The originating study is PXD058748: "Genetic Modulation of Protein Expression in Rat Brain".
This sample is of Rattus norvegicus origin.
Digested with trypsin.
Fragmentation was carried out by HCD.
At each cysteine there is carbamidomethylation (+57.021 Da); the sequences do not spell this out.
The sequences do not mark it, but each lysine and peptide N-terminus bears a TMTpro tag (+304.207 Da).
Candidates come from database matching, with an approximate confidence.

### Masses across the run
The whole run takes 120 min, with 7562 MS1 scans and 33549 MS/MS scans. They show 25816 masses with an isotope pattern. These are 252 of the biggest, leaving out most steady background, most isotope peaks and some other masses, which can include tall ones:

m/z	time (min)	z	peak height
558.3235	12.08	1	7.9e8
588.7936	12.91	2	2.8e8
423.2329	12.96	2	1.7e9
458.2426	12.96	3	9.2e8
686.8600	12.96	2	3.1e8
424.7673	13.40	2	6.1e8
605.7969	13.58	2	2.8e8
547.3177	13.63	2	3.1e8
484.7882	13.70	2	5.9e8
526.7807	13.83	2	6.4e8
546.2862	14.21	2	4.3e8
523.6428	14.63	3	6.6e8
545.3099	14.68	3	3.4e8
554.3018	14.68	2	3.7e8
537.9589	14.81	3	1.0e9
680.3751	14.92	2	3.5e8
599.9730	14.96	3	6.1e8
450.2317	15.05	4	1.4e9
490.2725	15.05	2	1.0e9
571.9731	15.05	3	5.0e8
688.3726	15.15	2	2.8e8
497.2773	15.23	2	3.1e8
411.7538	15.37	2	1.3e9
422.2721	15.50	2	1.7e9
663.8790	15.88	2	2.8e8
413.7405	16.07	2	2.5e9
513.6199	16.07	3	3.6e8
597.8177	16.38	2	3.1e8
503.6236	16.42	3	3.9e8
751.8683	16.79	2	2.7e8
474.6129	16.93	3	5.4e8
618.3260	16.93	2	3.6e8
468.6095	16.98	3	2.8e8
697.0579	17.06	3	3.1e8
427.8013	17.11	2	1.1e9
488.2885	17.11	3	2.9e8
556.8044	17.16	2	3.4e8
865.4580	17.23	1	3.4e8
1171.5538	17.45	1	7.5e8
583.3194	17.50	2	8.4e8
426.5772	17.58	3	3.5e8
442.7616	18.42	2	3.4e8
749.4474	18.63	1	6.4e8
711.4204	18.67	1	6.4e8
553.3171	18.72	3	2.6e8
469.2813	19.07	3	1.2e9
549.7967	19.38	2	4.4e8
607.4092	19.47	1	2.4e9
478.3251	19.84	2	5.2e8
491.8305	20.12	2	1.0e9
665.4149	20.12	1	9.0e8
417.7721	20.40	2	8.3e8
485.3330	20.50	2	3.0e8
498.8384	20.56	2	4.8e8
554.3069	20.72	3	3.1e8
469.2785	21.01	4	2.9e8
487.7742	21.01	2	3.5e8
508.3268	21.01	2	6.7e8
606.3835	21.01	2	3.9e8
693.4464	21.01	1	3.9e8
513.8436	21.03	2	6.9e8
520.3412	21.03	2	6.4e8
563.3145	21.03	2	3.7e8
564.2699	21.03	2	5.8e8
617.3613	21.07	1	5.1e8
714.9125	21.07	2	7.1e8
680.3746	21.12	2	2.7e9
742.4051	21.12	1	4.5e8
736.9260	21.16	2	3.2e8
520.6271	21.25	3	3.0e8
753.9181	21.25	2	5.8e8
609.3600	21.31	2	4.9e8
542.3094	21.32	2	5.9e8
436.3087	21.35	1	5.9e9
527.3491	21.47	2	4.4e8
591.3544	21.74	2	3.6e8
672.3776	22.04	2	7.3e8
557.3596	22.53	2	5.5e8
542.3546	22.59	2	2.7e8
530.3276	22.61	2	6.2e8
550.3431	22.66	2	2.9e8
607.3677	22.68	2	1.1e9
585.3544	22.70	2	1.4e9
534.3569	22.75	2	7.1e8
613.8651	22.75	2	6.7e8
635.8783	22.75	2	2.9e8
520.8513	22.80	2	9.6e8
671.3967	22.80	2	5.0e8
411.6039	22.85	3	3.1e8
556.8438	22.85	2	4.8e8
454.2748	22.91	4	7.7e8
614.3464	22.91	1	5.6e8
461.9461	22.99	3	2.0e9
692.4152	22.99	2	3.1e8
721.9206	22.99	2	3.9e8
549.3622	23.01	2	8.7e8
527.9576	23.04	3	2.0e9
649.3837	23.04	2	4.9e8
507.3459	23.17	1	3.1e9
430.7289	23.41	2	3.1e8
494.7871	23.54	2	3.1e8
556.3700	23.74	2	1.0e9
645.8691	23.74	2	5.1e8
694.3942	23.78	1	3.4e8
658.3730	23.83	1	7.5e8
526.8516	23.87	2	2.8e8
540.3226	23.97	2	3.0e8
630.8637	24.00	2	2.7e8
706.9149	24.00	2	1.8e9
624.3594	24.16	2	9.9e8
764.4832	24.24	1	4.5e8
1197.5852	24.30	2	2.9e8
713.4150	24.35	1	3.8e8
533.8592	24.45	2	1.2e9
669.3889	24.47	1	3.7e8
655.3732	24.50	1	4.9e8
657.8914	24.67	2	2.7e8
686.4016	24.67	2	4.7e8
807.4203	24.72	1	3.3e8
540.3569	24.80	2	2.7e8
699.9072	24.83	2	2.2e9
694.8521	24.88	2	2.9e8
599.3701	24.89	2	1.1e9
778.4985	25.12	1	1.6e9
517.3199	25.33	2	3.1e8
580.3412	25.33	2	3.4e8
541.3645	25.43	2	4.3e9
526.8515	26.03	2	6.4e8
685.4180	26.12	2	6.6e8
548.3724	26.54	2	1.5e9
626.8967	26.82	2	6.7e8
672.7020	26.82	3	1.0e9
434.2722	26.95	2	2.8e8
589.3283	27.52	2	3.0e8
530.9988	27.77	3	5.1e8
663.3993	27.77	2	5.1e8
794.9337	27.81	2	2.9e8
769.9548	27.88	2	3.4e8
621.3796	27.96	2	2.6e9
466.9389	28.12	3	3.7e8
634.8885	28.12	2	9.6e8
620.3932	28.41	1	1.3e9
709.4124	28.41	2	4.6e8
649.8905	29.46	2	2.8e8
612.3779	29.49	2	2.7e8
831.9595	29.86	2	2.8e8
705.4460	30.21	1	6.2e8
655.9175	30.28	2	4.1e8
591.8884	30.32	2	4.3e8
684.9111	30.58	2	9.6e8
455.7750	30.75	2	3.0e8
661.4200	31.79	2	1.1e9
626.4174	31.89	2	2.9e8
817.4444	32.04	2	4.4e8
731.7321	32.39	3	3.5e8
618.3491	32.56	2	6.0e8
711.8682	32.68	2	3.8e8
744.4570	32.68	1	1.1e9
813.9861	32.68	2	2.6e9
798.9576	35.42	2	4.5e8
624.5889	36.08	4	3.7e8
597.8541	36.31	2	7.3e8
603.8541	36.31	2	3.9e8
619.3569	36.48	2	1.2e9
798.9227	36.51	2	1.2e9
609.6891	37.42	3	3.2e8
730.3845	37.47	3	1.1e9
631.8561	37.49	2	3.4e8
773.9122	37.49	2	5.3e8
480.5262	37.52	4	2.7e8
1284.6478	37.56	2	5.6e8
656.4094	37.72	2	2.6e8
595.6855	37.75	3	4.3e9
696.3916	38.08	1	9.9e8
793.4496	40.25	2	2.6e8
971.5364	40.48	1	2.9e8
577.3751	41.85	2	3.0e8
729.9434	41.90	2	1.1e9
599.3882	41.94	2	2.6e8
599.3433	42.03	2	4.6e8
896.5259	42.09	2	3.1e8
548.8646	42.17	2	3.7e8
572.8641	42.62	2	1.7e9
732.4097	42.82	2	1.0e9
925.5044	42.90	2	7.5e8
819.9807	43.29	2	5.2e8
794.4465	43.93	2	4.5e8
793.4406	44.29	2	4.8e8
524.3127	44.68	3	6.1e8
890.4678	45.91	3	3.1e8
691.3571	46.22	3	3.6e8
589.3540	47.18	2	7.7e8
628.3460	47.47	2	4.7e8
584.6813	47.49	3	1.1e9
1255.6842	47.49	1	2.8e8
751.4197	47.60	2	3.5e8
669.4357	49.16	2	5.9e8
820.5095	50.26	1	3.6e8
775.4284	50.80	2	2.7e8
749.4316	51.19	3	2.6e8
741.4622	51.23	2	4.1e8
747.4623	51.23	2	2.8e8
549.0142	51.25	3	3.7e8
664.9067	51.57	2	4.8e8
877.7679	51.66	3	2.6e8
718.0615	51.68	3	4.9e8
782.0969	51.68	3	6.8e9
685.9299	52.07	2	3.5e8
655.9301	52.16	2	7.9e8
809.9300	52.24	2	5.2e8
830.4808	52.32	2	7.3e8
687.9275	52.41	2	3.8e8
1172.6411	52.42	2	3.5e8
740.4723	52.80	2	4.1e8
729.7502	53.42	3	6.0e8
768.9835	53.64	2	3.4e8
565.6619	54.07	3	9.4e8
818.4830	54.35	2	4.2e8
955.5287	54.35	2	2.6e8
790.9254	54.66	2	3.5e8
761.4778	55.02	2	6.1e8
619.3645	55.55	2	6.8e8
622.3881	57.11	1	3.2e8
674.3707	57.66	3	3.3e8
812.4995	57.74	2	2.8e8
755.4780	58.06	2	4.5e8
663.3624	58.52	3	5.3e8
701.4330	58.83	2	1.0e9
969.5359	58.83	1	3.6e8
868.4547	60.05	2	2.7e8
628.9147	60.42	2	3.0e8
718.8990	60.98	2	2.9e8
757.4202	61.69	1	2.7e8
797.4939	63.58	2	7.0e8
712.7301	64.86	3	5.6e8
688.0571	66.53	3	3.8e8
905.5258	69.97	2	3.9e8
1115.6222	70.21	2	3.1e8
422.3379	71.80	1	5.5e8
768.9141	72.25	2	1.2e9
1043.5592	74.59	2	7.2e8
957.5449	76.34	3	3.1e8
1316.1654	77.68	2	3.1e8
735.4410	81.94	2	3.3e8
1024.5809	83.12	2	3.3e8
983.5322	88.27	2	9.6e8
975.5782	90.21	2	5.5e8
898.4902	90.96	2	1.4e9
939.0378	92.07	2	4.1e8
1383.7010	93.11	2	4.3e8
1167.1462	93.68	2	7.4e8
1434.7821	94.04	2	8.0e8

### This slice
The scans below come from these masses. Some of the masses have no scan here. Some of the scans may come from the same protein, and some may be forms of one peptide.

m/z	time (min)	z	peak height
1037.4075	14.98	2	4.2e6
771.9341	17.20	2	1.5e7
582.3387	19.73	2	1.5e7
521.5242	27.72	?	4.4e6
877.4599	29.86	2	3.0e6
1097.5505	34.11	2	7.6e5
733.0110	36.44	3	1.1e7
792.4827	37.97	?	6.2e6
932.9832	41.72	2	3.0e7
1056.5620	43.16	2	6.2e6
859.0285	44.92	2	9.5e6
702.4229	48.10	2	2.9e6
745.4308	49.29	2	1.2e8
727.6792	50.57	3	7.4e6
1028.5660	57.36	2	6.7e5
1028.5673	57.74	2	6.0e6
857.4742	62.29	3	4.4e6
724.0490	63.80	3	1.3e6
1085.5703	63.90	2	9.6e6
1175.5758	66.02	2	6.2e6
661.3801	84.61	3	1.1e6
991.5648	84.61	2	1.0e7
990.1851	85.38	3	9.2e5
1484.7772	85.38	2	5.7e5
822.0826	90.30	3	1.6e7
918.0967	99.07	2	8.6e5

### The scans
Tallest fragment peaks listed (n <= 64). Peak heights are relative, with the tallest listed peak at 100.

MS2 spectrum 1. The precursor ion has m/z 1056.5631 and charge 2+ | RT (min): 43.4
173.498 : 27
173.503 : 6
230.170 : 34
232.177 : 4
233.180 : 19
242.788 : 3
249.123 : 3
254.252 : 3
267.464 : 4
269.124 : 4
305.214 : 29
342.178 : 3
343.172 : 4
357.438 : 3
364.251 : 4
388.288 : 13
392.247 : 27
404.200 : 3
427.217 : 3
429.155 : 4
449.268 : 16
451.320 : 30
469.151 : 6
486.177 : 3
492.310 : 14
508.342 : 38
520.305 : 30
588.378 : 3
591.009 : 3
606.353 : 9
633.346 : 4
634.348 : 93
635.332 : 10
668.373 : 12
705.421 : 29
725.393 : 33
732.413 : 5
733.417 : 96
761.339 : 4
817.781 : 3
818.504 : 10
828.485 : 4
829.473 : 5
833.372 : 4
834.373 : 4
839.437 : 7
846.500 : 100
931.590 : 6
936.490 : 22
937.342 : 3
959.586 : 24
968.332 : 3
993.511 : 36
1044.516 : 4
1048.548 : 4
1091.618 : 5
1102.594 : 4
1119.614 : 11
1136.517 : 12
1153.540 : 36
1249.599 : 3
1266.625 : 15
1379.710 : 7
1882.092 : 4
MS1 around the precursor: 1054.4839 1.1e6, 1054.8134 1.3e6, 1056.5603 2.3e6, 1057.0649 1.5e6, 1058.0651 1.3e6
Best match: SGANVLICGPNGCGK
Estimated probability: 99%
Source protein: ATP-binding cassette sub-family D member 3 (Abcd3, P16970)
Ions assigned: y(1) = 451.320; y(2) = 508.342; y(3) = 668.373; y(4) = 725.393; y(5) = 839.437; y(6) = 936.490; y(7) = 993.511; y(8) = 1153.540; y(9) = 1266.625; y(10) = 1379.710; b(1) = 392.247; b(2) = 449.268; b(3) = 520.305; b(4) = 634.348; b(5) = 733.417; b(6) = 846.500; b(7) = 959.586; b(8) = 1119.614; y(8)-NH3 = 1136.517; y(9)-NH3 = 1249.599; b(6)-H2O = 828.485; b(6)-NH3 = 829.473; b(8)-NH3 = 1102.594; a(1) = 364.251; a(3) = 492.310; a(4) = 606.353; a(5) = 705.421; a(6) = 818.504; a(7) = 931.590; a(8) = 1091.618; internal GPN = 269.124; internal GANV = 342.178; internal CGPN = 429.155; internal PNGCG = 486.177; cleaved tag = 305.214

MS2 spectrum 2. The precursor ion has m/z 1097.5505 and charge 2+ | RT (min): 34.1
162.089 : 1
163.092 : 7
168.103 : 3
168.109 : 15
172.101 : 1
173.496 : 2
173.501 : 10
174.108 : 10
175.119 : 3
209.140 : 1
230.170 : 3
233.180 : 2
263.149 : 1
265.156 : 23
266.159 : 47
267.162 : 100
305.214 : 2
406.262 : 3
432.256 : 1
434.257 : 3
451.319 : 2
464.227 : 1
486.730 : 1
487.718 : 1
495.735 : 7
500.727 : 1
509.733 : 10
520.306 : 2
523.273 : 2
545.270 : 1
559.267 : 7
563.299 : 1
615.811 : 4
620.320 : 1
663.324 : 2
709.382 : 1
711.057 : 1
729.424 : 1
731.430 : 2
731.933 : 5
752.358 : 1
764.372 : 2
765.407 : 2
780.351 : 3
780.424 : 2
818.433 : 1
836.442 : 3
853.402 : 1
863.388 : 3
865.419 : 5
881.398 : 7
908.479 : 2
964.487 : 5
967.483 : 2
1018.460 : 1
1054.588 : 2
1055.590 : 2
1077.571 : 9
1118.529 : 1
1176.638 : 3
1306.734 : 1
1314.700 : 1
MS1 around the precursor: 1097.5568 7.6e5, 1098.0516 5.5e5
Best match: EEGCTHVIVTTACGSLR
Estimated probability: 99%
Source protein: S-methyl-5'-thioadenosine phosphorylase (Mtap, A0A0G2K583)
Ions assigned: y(1) = 175.119; y(4) = 432.256; y(6) = 663.324; y(7) = 764.372; y(8) = 865.419; y(9) = 964.487; y(10) = 1077.571; y(11) = 1176.638; b(1) = 434.257; b(2) = 563.299; b(3) = 620.320; b(4) = 780.351; b(5) = 881.398; b(6) = 1018.460; b(8)++ = 615.811; b(5)-H2O = 863.388; a(1) = 406.262; a(4) = 752.358; a(5) = 853.402; cleaved tag = 305.214

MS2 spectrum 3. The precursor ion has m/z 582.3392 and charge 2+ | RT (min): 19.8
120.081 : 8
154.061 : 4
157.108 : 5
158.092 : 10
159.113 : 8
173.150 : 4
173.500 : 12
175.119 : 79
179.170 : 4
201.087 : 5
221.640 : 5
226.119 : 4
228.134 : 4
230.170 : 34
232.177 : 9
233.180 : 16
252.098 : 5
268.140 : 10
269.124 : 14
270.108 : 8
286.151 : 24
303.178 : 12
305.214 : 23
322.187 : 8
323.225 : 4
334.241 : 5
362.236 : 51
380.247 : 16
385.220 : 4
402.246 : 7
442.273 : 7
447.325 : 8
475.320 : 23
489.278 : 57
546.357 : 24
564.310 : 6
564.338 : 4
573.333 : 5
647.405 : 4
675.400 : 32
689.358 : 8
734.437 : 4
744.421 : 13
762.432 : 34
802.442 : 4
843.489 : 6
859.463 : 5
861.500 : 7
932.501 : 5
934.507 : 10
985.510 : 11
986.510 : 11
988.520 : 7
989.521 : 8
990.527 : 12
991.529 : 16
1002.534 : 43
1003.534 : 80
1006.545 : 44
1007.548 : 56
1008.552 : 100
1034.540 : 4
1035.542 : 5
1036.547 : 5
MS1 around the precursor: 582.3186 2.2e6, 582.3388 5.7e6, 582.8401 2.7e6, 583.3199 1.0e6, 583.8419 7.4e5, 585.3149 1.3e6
Best match: GLAESVQR
Estimated probability: 99%
Source protein: Threonine--tRNA ligase, mitochondrial (Tars2, Q68FW7)
Ions assigned: y(1) = 175.119; y(2) = 303.178; y(3) = 402.246; y(4) = 489.278; y(6) = 689.358; y(7) = 802.442; b(1) = 362.236; b(2) = 475.320; b(3) = 546.357; b(4) = 675.400; b(5) = 762.432; b(6) = 861.500; y(1)-H2O = 157.108; y(1)-NH3 = 158.092; y(2)-NH3 = 286.151; y(3)-NH3 = 385.220; b(5)-H2O = 744.421; b(6)-H2O = 843.489; a(1) = 334.241; a(2) = 447.325; a(4) = 647.405; a(5) = 734.437; p-H2O++ = 573.333; cleaved tag = 305.214

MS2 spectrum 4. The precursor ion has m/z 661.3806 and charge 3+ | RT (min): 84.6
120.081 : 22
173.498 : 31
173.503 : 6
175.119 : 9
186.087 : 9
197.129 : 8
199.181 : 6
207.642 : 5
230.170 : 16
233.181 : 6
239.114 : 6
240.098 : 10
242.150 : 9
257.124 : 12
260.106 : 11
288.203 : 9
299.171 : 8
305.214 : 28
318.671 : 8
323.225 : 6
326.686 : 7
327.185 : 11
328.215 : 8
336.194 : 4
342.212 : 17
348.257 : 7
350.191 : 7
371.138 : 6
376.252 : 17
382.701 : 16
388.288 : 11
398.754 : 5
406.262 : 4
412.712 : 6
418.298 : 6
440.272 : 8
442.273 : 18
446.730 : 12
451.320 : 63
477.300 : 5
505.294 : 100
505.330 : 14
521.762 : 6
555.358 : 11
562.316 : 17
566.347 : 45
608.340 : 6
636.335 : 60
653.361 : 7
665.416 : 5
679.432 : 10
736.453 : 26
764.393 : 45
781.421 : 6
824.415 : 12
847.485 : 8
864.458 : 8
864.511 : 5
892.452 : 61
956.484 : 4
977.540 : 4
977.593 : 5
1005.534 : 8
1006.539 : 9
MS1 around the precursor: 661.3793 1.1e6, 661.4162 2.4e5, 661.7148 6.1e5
Best match: AEMQQILQGLDK
Estimated probability: 99%
Source protein: Argininosuccinate lyase (Asl, P20673)
Ions assigned: y(1) = 451.320; y(2) = 566.347; y(3) = 679.432; y(4) = 736.453; y(5) = 864.511; y(6) = 977.593; b(1) = 376.252; b(2) = 505.294; b(3) = 636.335; b(4) = 764.393; b(5) = 892.452; b(6) = 1005.534; y(5)-NH3 = 847.485; a(1) = 348.257; a(2) = 477.300; a(3) = 608.340; a(5) = 864.458; a(6) = 977.540; internal QG = 186.087; internal QI = 242.150; internal QQ = 257.124; internal MQ = 260.106; internal LQG = 299.171; cleaved tag = 305.214; b(6) 13C = 1006.539

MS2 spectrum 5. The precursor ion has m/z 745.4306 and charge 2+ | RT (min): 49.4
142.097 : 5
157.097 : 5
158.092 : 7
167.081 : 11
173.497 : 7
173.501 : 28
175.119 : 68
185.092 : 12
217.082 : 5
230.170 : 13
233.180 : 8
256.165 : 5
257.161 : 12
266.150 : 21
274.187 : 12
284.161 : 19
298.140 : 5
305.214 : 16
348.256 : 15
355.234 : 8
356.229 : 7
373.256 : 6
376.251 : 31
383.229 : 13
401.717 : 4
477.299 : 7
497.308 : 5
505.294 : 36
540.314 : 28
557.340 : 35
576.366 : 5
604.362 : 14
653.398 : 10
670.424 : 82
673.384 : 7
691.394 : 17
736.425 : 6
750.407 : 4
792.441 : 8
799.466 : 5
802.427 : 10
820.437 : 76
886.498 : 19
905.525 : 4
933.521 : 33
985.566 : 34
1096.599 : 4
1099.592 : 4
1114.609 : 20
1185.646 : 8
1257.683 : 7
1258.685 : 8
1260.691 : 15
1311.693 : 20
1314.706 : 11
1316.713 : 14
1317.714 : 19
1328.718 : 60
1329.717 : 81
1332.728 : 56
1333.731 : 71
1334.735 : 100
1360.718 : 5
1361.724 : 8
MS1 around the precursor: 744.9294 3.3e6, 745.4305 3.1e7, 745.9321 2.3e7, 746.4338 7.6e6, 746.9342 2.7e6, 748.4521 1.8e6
Best match: AEVSELPSVVR
Estimated probability: 99%
Source protein: Glycine--tRNA ligase (Gars1, Q5I0G4)
Ions assigned: y(1) = 175.119; y(2) = 274.187; y(3) = 373.256; y(5) = 557.340; y(6) = 670.424; y(7) = 799.466; y(8) = 886.498; y(9) = 985.566; y(10) = 1114.609; b(1) = 376.251; b(2) = 505.294; b(3) = 604.362; b(4) = 691.394; b(5) = 820.437; b(6) = 933.521; y(1)-NH3 = 158.092; y(2)-NH3 = 257.161; y(3)-NH3 = 356.229; y(5)-NH3 = 540.314; y(6)-NH3 = 653.398; y(10)-H2O = 1096.599; b(4)-H2O = 673.384; b(5)-H2O = 802.427; b(8)-H2O = 1099.592; a(1) = 348.256; a(2) = 477.299; a(3) = 576.366; a(5) = 792.441; a(6) = 905.525; p-H2O++ = 736.425; internal PS-CO = 157.097; internal PS-H2O = 167.081; internal PS = 185.092; internal SE = 217.082; internal PSV-H2O = 266.150; internal PSV = 284.161; internal PSVV = 383.229; cleaved tag = 305.214

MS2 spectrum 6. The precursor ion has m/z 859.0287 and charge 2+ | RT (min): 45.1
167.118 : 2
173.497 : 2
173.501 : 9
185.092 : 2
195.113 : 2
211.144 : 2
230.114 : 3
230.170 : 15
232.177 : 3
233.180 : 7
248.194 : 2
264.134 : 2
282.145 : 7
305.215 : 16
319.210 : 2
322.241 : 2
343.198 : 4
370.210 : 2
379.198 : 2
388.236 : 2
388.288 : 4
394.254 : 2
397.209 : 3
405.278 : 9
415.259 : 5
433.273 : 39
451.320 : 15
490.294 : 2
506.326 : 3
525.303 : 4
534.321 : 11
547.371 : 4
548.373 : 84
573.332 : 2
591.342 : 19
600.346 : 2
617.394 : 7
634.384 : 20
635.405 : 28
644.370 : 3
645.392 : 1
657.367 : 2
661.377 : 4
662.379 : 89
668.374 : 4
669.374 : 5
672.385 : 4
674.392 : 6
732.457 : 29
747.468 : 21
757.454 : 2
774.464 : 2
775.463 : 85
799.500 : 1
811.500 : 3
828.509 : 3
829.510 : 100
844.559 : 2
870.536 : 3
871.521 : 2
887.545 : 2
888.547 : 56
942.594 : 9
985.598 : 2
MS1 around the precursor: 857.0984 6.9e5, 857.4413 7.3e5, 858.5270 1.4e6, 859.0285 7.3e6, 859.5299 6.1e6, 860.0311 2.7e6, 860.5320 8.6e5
Best match: QTGAILPPSPK
Estimated probability: 99%
Source protein: Dihydrolipoamide acetyltransferase component of pyruvate dehydrogenase complex (Dbt, F7EMY8)
Ions assigned: y(1) = 451.320; y(2) = 548.373; y(3) = 635.405; y(4) = 732.457; y(5) = 829.510; y(5)++ = 415.259; y(6) = 942.594; b(1) = 433.273; b(2) = 534.321; b(3) = 591.342; b(4) = 662.379; b(5) = 775.463; b(6) = 888.547; b(7) = 985.598; y(3)-H2O = 617.394; y(5)-H2O = 811.500; y(10)-NH3++ = 634.384; b(3)-H2O = 573.332; b(4)-H2O = 644.370; b(5)-H2O = 757.454; b(6)-H2O = 870.536; b(6)-NH3 = 871.521; a(1) = 405.278; a(2) = 506.326; a(5) = 747.468; internal PP-CO = 167.118; internal PS = 185.092; internal PP = 195.113; internal LP = 211.144; internal TGA = 230.114; internal PPS-H2O = 264.134; internal PPS = 282.145; internal TGAI = 343.198; internal PPSP = 379.198; cleaved tag = 305.215

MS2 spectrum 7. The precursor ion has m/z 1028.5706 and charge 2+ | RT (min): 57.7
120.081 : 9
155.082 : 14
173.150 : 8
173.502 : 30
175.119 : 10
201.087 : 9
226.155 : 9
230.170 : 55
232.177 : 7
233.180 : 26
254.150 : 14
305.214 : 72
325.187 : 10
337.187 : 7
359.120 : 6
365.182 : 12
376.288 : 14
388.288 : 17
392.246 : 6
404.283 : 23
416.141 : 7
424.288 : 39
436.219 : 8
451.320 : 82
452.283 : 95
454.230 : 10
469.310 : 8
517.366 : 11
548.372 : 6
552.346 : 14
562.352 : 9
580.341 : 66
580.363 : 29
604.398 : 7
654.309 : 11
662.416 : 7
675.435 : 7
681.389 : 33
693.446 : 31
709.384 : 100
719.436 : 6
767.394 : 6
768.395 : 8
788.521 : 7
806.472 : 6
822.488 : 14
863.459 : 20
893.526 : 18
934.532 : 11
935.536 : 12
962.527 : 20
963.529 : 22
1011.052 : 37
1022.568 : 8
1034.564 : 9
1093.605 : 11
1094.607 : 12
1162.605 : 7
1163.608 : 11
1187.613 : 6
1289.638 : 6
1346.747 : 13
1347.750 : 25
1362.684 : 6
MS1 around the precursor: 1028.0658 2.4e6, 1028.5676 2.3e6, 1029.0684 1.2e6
Best match: VISALAEM[Oxidation]DSGPNK
Estimated probability: 90%
Source protein: Kinesin-like protein KIF1A (Kif1a, F1M4A4)
Ions assigned: y(1) = 451.320; y(3) = 662.416; y(4) = 719.436; y(5) = 806.472; b(1) = 404.283; b(2) = 517.366; b(3) = 604.398; b(4) = 675.435; b(5) = 788.521; a(1) = 376.288; cleaved tag = 305.214

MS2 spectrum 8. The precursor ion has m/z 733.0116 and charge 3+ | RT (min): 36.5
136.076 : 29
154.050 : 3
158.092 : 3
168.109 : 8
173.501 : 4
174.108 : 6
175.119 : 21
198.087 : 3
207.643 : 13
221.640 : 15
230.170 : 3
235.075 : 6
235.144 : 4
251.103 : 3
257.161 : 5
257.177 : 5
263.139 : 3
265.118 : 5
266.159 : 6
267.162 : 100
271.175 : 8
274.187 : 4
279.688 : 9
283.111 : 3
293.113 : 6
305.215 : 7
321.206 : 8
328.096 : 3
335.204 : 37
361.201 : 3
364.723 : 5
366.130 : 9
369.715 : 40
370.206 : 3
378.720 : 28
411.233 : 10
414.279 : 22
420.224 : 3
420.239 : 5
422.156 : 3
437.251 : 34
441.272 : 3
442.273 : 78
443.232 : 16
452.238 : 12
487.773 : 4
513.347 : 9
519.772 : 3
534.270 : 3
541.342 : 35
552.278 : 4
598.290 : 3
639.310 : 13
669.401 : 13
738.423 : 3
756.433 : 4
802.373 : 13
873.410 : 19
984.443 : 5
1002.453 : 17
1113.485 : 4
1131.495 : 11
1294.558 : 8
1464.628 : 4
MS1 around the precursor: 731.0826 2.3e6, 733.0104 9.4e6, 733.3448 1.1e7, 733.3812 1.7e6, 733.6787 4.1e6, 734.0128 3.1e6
Best match: HVQSM[Oxidation]YEEAYSDYVR
Estimated probability: 99%
Source protein: Tetraspanin-2 (Tspan2, Q9JJW1)
Ions assigned: y(1) = 175.119; y(2) = 274.187; y(3) = 437.251; y(4) = 552.278; y(5) = 639.310; y(6) = 802.373; y(7) = 873.410; y(8) = 1002.453; y(9) = 1131.495; y(10) = 1294.558; b(1) = 442.273; b(1)++ = 221.640; b(2) = 541.342; b(2)++ = 271.175; b(3) = 669.401; b(3)++ = 335.204; b(4) = 756.433; b(4)++ = 378.720; b(5)++ = 452.238; b(7)++ = 598.290; y(1)-NH3 = 158.092; y(2)-NH3 = 257.161; y(3)-NH3 = 420.224; y(4)-H2O = 534.270; y(8)-H2O = 984.443; y(9)-H2O = 1113.485; y(12)-CH4SO = 1464.628; b(4)-H2O = 738.423; b(4)-H2O++ = 369.715; b(4)-NH3++ = 370.206; b(5)-H2O++ = 443.232; a(1) = 414.279; a(2) = 513.347; internal SM[Oxidation] = 235.075; internal YV-CO = 235.144; internal YS = 251.103; internal YV = 263.139; internal YE-CO = 265.118; internal YE = 293.113; internal YSD = 366.130; internal YEE = 422.156; immonium Y = 136.076; cleaved tag = 305.215

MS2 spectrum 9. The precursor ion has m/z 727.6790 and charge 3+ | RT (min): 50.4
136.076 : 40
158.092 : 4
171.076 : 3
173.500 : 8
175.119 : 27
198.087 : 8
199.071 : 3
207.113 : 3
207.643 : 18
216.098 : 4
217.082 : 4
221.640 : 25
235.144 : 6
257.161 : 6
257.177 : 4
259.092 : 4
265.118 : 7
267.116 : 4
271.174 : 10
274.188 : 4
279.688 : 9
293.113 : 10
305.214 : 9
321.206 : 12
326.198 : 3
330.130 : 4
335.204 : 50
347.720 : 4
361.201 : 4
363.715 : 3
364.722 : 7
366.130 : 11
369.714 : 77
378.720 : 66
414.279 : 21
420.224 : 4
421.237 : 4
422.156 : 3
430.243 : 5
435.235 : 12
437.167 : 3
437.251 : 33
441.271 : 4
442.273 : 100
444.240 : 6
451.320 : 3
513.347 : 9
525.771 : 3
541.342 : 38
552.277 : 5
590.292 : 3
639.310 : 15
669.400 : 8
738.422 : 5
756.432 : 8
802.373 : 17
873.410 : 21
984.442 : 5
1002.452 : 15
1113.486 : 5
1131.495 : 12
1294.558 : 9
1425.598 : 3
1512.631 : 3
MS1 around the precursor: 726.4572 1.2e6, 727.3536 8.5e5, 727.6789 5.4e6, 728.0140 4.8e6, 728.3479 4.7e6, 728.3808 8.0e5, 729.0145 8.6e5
Against scan 8, this peptide measures about 16.00 Da lighter. The peaks in common include scan 8's y(3), y(4), y(5), y(6), y(7), y(8), y(9) and y(10). Moved by the same mass, divided by the ion's charge: scan 8's b(5)++ to 444.240, b(7)++ to 590.292.
Best match: HVQSMYEEAYSDYVR
Estimated probability: 99%
Source protein: Tetraspanin-2 (Tspan2, Q9JJW1)
Ions assigned: y(1) = 175.119; y(2) = 274.188; y(3) = 437.251; y(4) = 552.277; y(5) = 639.310; y(6) = 802.373; y(7) = 873.410; y(8) = 1002.452; y(9) = 1131.495; y(10) = 1294.558; y(11) = 1425.598; y(12) = 1512.631; b(1) = 442.273; b(1)++ = 221.640; b(2) = 541.342; b(2)++ = 271.174; b(3) = 669.400; b(3)++ = 335.204; b(4) = 756.432; b(4)++ = 378.720; b(5)++ = 444.240; b(6)++ = 525.771; b(7)++ = 590.292; y(1)-NH3 = 158.092; y(2)-NH3 = 257.161; y(3)-NH3 = 420.224; y(8)-H2O = 984.442; y(9)-H2O = 1113.486; b(3)-H2O++ = 326.198; b(4)-H2O = 738.422; b(4)-H2O++ = 369.714; b(5)-H2O++ = 435.235; a(1) = 414.279; a(2) = 513.347; internal QS-H2O = 198.087; internal QS = 216.098; internal EE = 259.092; internal YE-CO = 265.118; internal YE = 293.113; internal EEA = 330.130; internal YSD = 366.130; internal YEE = 422.156; internal AYSD = 437.167; immonium Y = 136.076; cleaved tag = 305.214

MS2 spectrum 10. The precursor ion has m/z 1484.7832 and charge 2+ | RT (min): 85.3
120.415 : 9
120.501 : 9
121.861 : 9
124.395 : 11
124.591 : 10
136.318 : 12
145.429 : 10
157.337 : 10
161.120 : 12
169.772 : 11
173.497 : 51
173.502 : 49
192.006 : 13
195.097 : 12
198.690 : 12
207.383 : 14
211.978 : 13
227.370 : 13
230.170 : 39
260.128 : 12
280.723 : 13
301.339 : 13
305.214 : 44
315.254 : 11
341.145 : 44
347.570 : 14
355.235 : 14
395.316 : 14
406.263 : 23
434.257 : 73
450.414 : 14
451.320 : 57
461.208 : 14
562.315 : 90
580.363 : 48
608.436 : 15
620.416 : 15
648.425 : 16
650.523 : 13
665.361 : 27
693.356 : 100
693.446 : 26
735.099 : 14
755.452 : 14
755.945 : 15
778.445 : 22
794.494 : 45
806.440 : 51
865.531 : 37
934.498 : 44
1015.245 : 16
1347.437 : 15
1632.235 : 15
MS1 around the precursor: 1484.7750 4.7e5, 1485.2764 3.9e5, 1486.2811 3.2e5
Best match: EQMIQGQDSSEPDQLLATLEK
Estimated probability: 90%
Source protein: Protein phosphatase 6, regulatory subunit 1 (Ppp6r1, A0ABK0LTU6)
Ions assigned: y(1) = 451.320; y(2) = 580.363; y(3) = 693.446; y(4) = 794.494; y(5) = 865.531; b(1) = 434.257; b(2) = 562.315; b(3) = 693.356; b(4) = 806.440; b(5) = 934.498; a(1) = 406.263; a(3) = 665.361; a(4) = 778.445; internal PDQ = 341.145; internal QLL = 355.235; cleaved tag = 305.214

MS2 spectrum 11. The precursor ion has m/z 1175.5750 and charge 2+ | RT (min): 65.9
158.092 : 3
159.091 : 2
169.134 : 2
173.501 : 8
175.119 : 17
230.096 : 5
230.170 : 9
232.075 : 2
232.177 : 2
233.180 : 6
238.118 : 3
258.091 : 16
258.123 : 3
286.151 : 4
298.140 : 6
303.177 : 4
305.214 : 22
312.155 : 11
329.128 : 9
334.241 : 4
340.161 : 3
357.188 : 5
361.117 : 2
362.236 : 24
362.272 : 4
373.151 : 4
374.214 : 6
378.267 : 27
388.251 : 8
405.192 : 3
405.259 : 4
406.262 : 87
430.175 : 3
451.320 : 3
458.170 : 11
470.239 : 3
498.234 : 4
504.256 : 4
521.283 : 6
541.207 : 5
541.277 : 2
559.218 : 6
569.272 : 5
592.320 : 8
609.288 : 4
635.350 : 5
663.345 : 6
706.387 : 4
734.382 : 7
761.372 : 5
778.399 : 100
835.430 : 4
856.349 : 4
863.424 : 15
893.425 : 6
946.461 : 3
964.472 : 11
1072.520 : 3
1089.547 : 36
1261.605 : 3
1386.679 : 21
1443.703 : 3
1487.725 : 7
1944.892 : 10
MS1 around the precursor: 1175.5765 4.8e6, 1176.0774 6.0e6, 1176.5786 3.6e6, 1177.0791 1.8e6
Best match: TPCAETPAEPVDWAFAQR
Estimated probability: 99%
Source protein: Kinesin-like protein KIF1A (Kif1a, F1M4A4)
Ions assigned: y(1) = 175.119; y(2) = 303.177; y(3) = 374.214; y(4) = 521.283; y(5) = 592.320; y(6) = 778.399; y(7) = 893.425; y(9) = 1089.547; y(12) = 1386.679; y(13) = 1487.725; y(17) = 1944.892; b(1) = 406.262; b(3) = 663.345; b(4) = 734.382; b(5) = 863.424; b(6) = 964.472; b(9) = 1261.605; y(1)-NH3 = 158.092; y(2)-NH3 = 286.151; y(3)-NH3 = 357.188; y(4)-NH3 = 504.256; y(6)-NH3 = 761.372; y(9)-NH3 = 1072.520; b(6)-H2O = 946.461; a(1) = 378.267; a(3) = 635.350; a(4) = 706.387; a(5) = 835.430; internal PC-CO = 230.096; internal CA = 232.075; internal PC = 258.091; internal WA = 258.123; internal PAE = 298.140; internal PVD = 312.155; internal PCA = 329.128; internal CAE = 361.117; internal DWA = 373.151; internal WAF = 405.192; internal PCAE = 458.170; internal PVDW = 498.234; internal PCAET = 559.218; internal PVDWA = 569.272; internal PAEPVD = 609.288; immonium W = 159.091; cleaved tag = 305.214

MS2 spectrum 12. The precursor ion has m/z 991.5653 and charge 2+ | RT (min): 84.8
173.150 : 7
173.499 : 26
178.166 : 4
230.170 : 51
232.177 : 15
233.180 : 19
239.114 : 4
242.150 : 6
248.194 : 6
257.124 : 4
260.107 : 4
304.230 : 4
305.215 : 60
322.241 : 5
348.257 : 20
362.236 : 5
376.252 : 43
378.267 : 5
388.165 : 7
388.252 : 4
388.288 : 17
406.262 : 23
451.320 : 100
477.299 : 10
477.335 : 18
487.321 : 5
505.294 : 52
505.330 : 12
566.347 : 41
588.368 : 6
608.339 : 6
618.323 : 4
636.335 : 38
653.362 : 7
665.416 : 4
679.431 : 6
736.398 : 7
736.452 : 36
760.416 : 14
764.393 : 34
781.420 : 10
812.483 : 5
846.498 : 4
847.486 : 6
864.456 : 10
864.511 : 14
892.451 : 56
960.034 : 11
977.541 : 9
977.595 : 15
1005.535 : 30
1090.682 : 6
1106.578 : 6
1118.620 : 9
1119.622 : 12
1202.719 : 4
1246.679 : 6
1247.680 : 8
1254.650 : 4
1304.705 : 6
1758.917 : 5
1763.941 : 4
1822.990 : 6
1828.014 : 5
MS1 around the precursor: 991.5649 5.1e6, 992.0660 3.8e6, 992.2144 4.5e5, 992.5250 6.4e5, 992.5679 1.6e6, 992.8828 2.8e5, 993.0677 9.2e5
The same neutral mass as scan 4, in a different charge state and at about the same time. Shared peaks include that scan's b(5), b(6), y(1), y(2), y(3), y(4), y(5) and y(6).
Best match: AEMQQILQGLDK
Estimated probability: 99%
Source protein: Argininosuccinate lyase (Asl, P20673)
Ions assigned: y(1) = 451.320; y(2) = 566.347; y(3) = 679.431; y(4) = 736.452; y(5) = 864.511; y(6) = 977.595; y(7) = 1090.682; b(1) = 376.252; b(2) = 505.294; b(3) = 636.335; b(4) = 764.393; b(5) = 892.451; b(6) = 1005.535; b(7) = 1118.620; b(8) = 1246.679; y(5)-H2O = 846.498; y(5)-NH3 = 847.486; b(3)-H2O = 618.323; a(1) = 348.257; a(2) = 477.299; a(3) = 608.339; a(4) = 736.398; a(5) = 864.456; a(6) = 977.541; internal QI = 242.150; internal QQ = 257.124; internal MQ = 260.107; internal MQQ = 388.165; cleaved tag = 305.215; b(7) 13C = 1119.622; b(8) 13C = 1247.680

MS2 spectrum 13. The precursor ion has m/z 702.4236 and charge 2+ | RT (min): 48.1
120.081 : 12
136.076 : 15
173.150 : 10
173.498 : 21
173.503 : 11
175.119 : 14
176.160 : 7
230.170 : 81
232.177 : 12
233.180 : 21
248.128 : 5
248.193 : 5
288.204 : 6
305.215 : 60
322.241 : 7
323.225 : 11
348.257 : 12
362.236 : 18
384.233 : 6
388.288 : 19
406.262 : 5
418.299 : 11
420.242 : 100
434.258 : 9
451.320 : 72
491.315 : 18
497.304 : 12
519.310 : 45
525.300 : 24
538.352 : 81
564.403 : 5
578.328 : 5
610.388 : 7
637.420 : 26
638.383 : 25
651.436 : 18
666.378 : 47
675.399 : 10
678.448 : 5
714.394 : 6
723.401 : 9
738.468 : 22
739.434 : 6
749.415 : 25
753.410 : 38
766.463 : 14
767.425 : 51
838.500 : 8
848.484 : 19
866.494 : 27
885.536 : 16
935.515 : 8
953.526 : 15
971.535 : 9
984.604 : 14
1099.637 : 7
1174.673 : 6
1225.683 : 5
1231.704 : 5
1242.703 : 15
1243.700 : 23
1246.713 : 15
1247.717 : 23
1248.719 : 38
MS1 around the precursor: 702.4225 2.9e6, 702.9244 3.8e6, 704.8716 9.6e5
Best match: DVFTVSK
Estimated probability: 98%
Source protein: Protein unc-13 homolog B (Unc13b, Q62769)
Ions assigned: y(1) = 451.320; y(2) = 538.352; y(3) = 637.420; y(4) = 738.468; y(5) = 885.536; y(6) = 984.604; b(1) = 420.242; b(2) = 519.310; b(3) = 666.378; b(4) = 767.425; b(5) = 866.494; b(6) = 953.526; b(4)-H2O = 749.415; b(5)-H2O = 848.484; b(6)-H2O = 935.515; a(2) = 491.315; a(3) = 638.383; a(4) = 739.434; a(5) = 838.500; immonium F = 120.081; cleaved tag = 305.215

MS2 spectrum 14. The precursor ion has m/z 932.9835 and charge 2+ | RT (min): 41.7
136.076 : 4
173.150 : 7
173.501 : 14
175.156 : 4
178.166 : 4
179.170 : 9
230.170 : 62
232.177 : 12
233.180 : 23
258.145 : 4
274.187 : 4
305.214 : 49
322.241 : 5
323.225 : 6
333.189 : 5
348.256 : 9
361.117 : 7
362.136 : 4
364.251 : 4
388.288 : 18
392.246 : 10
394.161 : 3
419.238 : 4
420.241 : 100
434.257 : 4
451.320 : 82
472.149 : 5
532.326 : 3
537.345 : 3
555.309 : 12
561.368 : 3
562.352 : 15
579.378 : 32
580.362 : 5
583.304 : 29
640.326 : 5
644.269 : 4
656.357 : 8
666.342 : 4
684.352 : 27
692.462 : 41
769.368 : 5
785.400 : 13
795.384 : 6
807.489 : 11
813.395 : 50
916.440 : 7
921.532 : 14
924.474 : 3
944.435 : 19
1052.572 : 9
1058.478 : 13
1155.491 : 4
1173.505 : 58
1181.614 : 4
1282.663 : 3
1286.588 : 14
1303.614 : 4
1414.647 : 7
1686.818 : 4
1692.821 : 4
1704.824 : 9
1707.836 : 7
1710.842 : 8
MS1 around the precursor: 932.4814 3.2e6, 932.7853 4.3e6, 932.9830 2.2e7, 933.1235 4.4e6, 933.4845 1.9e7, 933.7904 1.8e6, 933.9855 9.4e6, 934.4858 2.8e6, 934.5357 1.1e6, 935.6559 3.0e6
Best match: DYTEMNDLQK
Estimated probability: 99%
Source protein: Glutathione peroxidase 1 (Gpx1, P04041)
Ions assigned: y(1) = 451.320; y(2) = 579.378; y(3) = 692.462; y(4) = 807.489; y(5) = 921.532; y(6) = 1052.572; y(7) = 1181.614; y(8) = 1282.663; b(1) = 420.241; b(2) = 583.304; b(3) = 684.352; b(4) = 813.395; b(5) = 944.435; b(6) = 1058.478; b(7) = 1173.505; b(8) = 1286.588; b(9) = 1414.647; y(2)-H2O = 561.368; y(2)-NH3 = 562.352; b(3)-H2O = 666.342; b(4)-H2O = 795.384; b(7)-H2O = 1155.491; a(1) = 392.246; a(2) = 555.309; a(3) = 656.357; a(4) = 785.400; a(5) = 916.440; p-NH3++ = 924.474; internal MND = 361.117; internal TEM = 362.136; internal YTE = 394.161; immonium Y = 136.076; cleaved tag = 305.214

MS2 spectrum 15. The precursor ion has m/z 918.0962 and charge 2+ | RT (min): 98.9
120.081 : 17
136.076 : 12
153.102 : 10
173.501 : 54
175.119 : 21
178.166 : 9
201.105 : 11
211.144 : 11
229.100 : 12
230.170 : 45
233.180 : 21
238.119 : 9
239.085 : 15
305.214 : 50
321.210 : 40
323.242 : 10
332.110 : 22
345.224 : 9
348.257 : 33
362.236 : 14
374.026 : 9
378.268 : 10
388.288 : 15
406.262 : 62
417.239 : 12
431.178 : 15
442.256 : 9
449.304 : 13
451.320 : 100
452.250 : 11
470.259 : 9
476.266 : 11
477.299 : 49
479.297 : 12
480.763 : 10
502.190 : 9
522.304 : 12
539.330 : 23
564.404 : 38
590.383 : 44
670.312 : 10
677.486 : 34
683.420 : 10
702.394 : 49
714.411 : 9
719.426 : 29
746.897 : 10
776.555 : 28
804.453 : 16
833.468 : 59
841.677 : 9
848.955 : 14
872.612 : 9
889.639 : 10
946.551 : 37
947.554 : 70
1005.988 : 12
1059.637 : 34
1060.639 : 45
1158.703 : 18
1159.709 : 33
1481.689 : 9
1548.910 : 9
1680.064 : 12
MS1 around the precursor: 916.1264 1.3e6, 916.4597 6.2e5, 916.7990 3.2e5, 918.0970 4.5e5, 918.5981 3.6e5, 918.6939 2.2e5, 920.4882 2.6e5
Best match: TALENLIVLLK
Estimated probability: 99%
Source protein: E3 ubiquitin-protein ligase (Hectd1, D3ZLS5)
Ions assigned: y(1) = 451.320; y(2) = 564.404; y(3) = 677.486; y(4) = 776.555; y(5) = 889.639; b(1) = 406.262; b(2) = 477.299; b(3) = 590.383; b(4) = 719.426; b(5) = 833.468; b(6) = 946.551; b(7) = 1059.637; b(8) = 1158.703; y(5)-NH3 = 872.612; a(1) = 378.268; a(2) = 449.304; internal LENL = 470.259; cleaved tag = 305.214; b(7) 13C = 1060.639

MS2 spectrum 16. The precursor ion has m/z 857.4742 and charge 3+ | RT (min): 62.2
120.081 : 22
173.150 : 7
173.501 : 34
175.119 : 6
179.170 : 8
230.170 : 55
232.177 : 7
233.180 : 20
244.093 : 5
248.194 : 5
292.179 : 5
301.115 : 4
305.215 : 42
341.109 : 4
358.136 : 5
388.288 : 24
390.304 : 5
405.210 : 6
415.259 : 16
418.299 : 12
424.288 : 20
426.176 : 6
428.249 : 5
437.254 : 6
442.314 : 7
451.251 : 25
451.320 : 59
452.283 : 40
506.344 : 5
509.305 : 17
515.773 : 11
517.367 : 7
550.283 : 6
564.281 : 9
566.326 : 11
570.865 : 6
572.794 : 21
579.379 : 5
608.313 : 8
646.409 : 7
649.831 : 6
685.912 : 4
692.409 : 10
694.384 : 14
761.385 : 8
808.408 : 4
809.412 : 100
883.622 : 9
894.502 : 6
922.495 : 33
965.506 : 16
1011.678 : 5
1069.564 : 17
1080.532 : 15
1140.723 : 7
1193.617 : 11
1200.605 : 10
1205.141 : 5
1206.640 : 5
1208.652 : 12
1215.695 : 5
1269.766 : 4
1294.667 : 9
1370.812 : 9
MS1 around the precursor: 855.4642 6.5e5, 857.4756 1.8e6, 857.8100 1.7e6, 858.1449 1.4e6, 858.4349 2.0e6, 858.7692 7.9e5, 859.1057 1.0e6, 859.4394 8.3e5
Best match: FGGQDIFMTEEQKK
Estimated probability: 99%
Source protein: Sodium channel protein type 3 subunit alpha (Scn3a, P08104) (or a close relative)
Ions assigned: y(1) = 451.320; y(2) = 883.622; y(2)++ = 442.314; y(3) = 1011.678; y(3)++ = 506.344; y(4) = 1140.723; y(4)++ = 570.865; y(5) = 1269.766; y(6) = 1370.812; y(6)++ = 685.912; b(1) = 452.283; b(2) = 509.305; b(3) = 566.326; b(4) = 694.384; b(5) = 809.412; b(6) = 922.495; b(7) = 1069.564; b(8) = 1200.605; a(1) = 424.288; a(6) = 894.502; internal QD = 244.093; internal GQD = 301.115; internal GGQD = 358.136; immonium F = 120.081; cleaved tag = 305.215

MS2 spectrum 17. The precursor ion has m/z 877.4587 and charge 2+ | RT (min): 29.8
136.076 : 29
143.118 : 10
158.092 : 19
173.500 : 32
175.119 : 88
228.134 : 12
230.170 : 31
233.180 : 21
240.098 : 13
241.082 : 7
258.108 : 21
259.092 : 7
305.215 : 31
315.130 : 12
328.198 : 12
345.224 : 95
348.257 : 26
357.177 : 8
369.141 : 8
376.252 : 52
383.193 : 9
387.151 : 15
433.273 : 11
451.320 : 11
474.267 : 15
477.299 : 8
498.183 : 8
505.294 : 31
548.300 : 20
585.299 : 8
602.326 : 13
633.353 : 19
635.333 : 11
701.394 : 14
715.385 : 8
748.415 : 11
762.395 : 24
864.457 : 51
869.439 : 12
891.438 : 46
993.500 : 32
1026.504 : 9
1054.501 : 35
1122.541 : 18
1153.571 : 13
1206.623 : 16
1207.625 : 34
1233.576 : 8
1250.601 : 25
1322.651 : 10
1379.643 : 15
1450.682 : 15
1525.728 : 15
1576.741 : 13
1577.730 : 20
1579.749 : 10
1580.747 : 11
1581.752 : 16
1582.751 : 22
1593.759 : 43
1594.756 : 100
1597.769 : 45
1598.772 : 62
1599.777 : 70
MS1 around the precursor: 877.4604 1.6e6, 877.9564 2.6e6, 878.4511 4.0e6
Best match: QDSLYQAGAANVGR
Estimated probability: 90%
Source protein: LRAT domain containing 1 (Lratd1, G3V9V1)
Ions assigned: y(1) = 175.119; y(8) = 715.385; y(12) = 1206.623; b(1) = 433.273; b(2) = 548.300; b(3) = 635.333; b(4) = 748.415; y(1)-NH3 = 158.092; immonium Y = 136.076; cleaved tag = 305.215
Probable second peptide in the scan: AEQEEYVQEGIR/2 at m/z 877.95, with y(3) = 345.224; y(4) = 474.267; b(2) = 505.294; y(5) = 602.326; b(3) = 633.353; y(6) = 701.394; b(4) = 762.395; y(7) = 864.457; b(5) = 891.438; y(8) = 993.500; b(6) = 1054.501; y(9) = 1122.541; b(7) = 1153.571; y(10) = 1250.601; y(11) = 1379.643

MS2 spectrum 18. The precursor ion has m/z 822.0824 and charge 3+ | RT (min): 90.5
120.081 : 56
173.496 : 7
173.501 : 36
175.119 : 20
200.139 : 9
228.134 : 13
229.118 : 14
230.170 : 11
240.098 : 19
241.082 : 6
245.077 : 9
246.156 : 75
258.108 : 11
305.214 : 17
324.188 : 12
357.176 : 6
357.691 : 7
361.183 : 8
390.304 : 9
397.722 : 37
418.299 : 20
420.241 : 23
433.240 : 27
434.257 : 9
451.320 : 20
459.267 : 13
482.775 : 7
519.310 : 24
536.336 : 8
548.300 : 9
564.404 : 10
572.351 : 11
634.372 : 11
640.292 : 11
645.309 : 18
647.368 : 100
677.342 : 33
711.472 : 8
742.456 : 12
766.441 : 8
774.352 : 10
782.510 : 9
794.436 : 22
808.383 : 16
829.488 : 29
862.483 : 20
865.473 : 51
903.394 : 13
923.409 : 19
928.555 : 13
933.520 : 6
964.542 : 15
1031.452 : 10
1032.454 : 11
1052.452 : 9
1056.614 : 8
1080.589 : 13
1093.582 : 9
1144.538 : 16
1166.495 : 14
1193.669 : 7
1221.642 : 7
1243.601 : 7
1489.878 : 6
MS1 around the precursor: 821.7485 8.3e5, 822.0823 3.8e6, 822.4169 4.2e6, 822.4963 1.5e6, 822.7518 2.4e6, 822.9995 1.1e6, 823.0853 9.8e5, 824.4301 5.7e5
Best match: DVQFAVEQVLQEEHFDAR
Estimated probability: 99%
Source protein: Acylamino-acid-releasing enzyme (Apeh, P13676)
Ions assigned: y(1) = 175.119; y(2) = 246.156; y(3) = 361.183; y(5) = 645.309; y(6) = 774.352; y(7) = 903.394; y(8) = 1031.452; y(9) = 1144.538; y(10) = 1243.601; b(1) = 420.241; b(2) = 519.310; b(3) = 647.368; b(4) = 794.436; b(5) = 865.473; b(6) = 964.542; b(7) = 1093.582; b(8) = 1221.642; a(4) = 766.441; internal VQ-CO = 200.139; internal VQ = 228.134; internal VE = 229.118; internal EQ-H2O = 240.098; internal EQ = 258.108; internal VEQ = 357.176; immonium F = 120.081; cleaved tag = 305.214; y(8) 13C = 1032.454

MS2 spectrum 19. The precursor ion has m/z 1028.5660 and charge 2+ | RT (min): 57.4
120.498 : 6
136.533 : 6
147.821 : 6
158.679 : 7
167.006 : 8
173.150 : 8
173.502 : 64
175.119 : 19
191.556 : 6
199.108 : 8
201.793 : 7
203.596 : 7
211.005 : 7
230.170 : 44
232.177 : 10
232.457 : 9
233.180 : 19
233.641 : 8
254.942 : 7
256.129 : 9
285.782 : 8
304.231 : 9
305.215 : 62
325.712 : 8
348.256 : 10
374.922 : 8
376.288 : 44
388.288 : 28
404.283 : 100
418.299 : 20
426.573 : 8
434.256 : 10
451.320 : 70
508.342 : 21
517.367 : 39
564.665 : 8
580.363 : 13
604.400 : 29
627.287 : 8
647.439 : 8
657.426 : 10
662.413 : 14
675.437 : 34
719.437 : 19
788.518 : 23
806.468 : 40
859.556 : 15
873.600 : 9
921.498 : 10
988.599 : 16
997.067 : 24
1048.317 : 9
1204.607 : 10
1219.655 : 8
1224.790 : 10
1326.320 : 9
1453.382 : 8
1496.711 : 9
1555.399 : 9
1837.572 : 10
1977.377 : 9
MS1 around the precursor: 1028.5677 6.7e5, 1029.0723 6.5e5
Same precursor as scan 7 and at about the same time. Shared peaks include that scan's b(2), b(3), b(4), b(5), y(1), y(3), y(4) and y(5).
Best match: VISALAEM[Oxidation]DSGPNK
Estimated probability: 99%
Source protein: Kinesin-like protein KIF1A (Kif1a, F1M4A4)
Ions assigned: y(1) = 451.320; y(3) = 662.413; y(4) = 719.437; y(5) = 806.468; y(6) = 921.498; b(1) = 404.283; b(2) = 517.367; b(3) = 604.400; b(4) = 675.437; b(5) = 788.518; b(6) = 859.556; b(7) = 988.599; y(9)-CH4SO = 1204.607; b(4)-H2O = 657.426; a(1) = 376.288; a(4) = 647.439; cleaved tag = 305.215

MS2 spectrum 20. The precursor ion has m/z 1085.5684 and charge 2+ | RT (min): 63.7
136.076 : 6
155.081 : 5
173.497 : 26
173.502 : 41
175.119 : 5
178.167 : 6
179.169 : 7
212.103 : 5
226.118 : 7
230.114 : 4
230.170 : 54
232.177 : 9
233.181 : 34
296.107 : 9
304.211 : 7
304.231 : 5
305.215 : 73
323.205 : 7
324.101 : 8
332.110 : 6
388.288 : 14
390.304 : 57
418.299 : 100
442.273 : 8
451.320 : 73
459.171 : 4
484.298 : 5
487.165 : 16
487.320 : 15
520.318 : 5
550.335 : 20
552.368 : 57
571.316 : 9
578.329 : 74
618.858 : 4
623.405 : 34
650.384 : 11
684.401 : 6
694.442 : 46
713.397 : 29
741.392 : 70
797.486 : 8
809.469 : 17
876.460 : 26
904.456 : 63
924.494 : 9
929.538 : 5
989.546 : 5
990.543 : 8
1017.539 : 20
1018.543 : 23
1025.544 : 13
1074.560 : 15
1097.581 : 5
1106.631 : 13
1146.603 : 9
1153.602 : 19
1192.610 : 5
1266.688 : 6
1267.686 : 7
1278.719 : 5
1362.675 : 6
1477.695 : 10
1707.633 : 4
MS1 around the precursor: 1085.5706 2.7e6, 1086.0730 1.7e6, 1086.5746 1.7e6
Best match: LCYYIGATDDAATK
Estimated probability: 99%
Source protein: Mesencephalic astrocyte-derived neurotrophic factor (Manf, P0C5H9)
Ions assigned: y(1) = 451.320; y(2) = 552.368; y(3) = 623.405; y(4) = 694.442; y(5) = 809.469; y(6) = 924.494; y(7) = 1025.544; y(9) = 1153.602; y(10) = 1266.688; b(1) = 418.299; b(2) = 578.329; b(3) = 741.392; b(4) = 904.456; b(5) = 1017.539; b(6) = 1074.560; a(1) = 390.304; a(2) = 550.335; a(3) = 713.397; a(4) = 876.460; a(5) = 989.546; internal GAT-H2O = 212.103; internal GAT = 230.114; internal CY-CO = 296.107; internal CY = 324.101; internal TDD = 332.110; internal CYY = 487.165; immonium Y = 136.076; cleaved tag = 305.215; b(5) 13C = 1018.543; y(10) 13C = 1267.686

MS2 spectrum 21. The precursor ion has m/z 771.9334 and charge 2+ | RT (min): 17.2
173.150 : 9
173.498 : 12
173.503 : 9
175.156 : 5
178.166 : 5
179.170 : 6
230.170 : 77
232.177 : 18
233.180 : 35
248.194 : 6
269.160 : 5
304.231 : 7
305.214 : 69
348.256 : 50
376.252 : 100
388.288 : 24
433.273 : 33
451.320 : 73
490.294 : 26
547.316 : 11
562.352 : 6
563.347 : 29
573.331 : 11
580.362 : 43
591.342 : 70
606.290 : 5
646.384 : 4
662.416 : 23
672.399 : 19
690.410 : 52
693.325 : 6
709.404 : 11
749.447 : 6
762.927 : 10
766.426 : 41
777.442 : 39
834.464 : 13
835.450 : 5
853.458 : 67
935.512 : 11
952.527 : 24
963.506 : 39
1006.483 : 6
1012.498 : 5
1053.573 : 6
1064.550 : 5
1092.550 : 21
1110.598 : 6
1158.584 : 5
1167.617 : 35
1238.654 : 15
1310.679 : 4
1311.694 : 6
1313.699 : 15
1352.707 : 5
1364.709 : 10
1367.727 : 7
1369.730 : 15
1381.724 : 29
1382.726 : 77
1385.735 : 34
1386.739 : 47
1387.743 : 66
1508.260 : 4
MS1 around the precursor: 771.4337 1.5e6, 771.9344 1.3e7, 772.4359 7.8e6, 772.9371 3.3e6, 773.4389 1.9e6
Best match: AGGTVSGEEK
Estimated probability: 99%
Source protein: Acylamino-acid-releasing enzyme (Apeh, P13676)
Ions assigned: y(1) = 451.320; y(2) = 580.362; y(3) = 709.404; y(4) = 766.426; y(5) = 853.458; y(6) = 952.527; y(7) = 1053.573; y(8) = 1110.598; y(9) = 1167.617; b(1) = 376.252; b(2) = 433.273; b(3) = 490.294; b(4) = 591.342; b(5) = 690.410; b(6) = 777.442; b(7) = 834.464; b(8) = 963.506; b(9) = 1092.550; y(2)-H2O = 562.352; y(5)-H2O = 835.450; b(4)-H2O = 573.331; b(5)-H2O = 672.399; a(1) = 348.256; a(4) = 563.347; a(5) = 662.416; a(6) = 749.447; a(8) = 935.512; a(9) = 1064.550; p-H2O++ = 762.927; cleaved tag = 305.214

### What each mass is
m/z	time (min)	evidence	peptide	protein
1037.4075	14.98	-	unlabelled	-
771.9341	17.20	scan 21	AGGTVSGEEK	Apeh
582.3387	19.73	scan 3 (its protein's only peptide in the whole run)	GLAESVQR	Tars2 (rests on one peptide)
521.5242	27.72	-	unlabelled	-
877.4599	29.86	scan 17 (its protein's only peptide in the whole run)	QDSLYQAGAANVGR	Lratd1 (rests on one peptide)
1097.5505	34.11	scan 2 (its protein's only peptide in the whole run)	EEGCTHVIVTTACGSLR	Mtap (rests on one peptide)
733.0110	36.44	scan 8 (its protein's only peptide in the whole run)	HVQSM[Oxidation]YEEAYSDYVR	Tspan2 (rests on one peptide)
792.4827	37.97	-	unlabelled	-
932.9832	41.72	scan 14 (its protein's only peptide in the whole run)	DYTEMNDLQK	Gpx1 (rests on one peptide)
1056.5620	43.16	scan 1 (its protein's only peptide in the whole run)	SGANVLICGPNGCGK	Abcd3 (rests on one peptide)
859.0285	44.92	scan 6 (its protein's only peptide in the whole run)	QTGAILPPSPK	Dbt (rests on one peptide)
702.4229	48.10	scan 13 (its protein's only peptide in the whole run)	DVFTVSK	Unc13b (rests on one peptide)
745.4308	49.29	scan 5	AEVSELPSVVR	Gars1
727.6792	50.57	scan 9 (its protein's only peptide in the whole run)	HVQSMYEEAYSDYVR	Tspan2 (rests on one peptide)
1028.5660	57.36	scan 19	VISALAEM[Oxidation]DSGPNK	Kif1a
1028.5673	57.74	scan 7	VISALAEM[Oxidation]DSGPNK	Kif1a
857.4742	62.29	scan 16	FGGQDIFMTEEQKK	Scn3a (or a close relative)
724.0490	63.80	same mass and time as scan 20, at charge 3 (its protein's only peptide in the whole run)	LCYYIGATDDAATK	Manf (rests on one peptide)
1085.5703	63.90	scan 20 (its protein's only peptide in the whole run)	LCYYIGATDDAATK	Manf (rests on one peptide)
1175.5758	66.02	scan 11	TPCAETPAEPVDWAFAQR	Kif1a
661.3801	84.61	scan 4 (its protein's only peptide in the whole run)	AEMQQILQGLDK	Asl (rests on one peptide)
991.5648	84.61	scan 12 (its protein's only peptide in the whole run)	AEMQQILQGLDK	Asl (rests on one peptide)
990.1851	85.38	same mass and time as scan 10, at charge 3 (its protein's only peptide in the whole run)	EQMIQGQDSSEPDQLLATLEK	Ppp6r1 (rests on one peptide)
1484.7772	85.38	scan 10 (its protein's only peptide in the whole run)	EQMIQGQDSSEPDQLLATLEK	Ppp6r1 (rests on one peptide)
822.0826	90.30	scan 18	DVQFAVEQVLQEEHFDAR	Apeh
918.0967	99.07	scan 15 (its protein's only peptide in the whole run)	TALENLIVLLK	Hectd1 (rests on one peptide)

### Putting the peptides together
- Scans 7, 11 and 19: 2 peptides of Kinesin-like protein KIF1A (Kif1a, F1M4A4). These scans cover residues 281-294 and 616-633 of its 1707 residues.
- Scans 18 and 21: 2 peptides of Acylamino-acid-releasing enzyme (Apeh, P13676). These scans cover residues 109-118 and 562-579 of its 732 residues.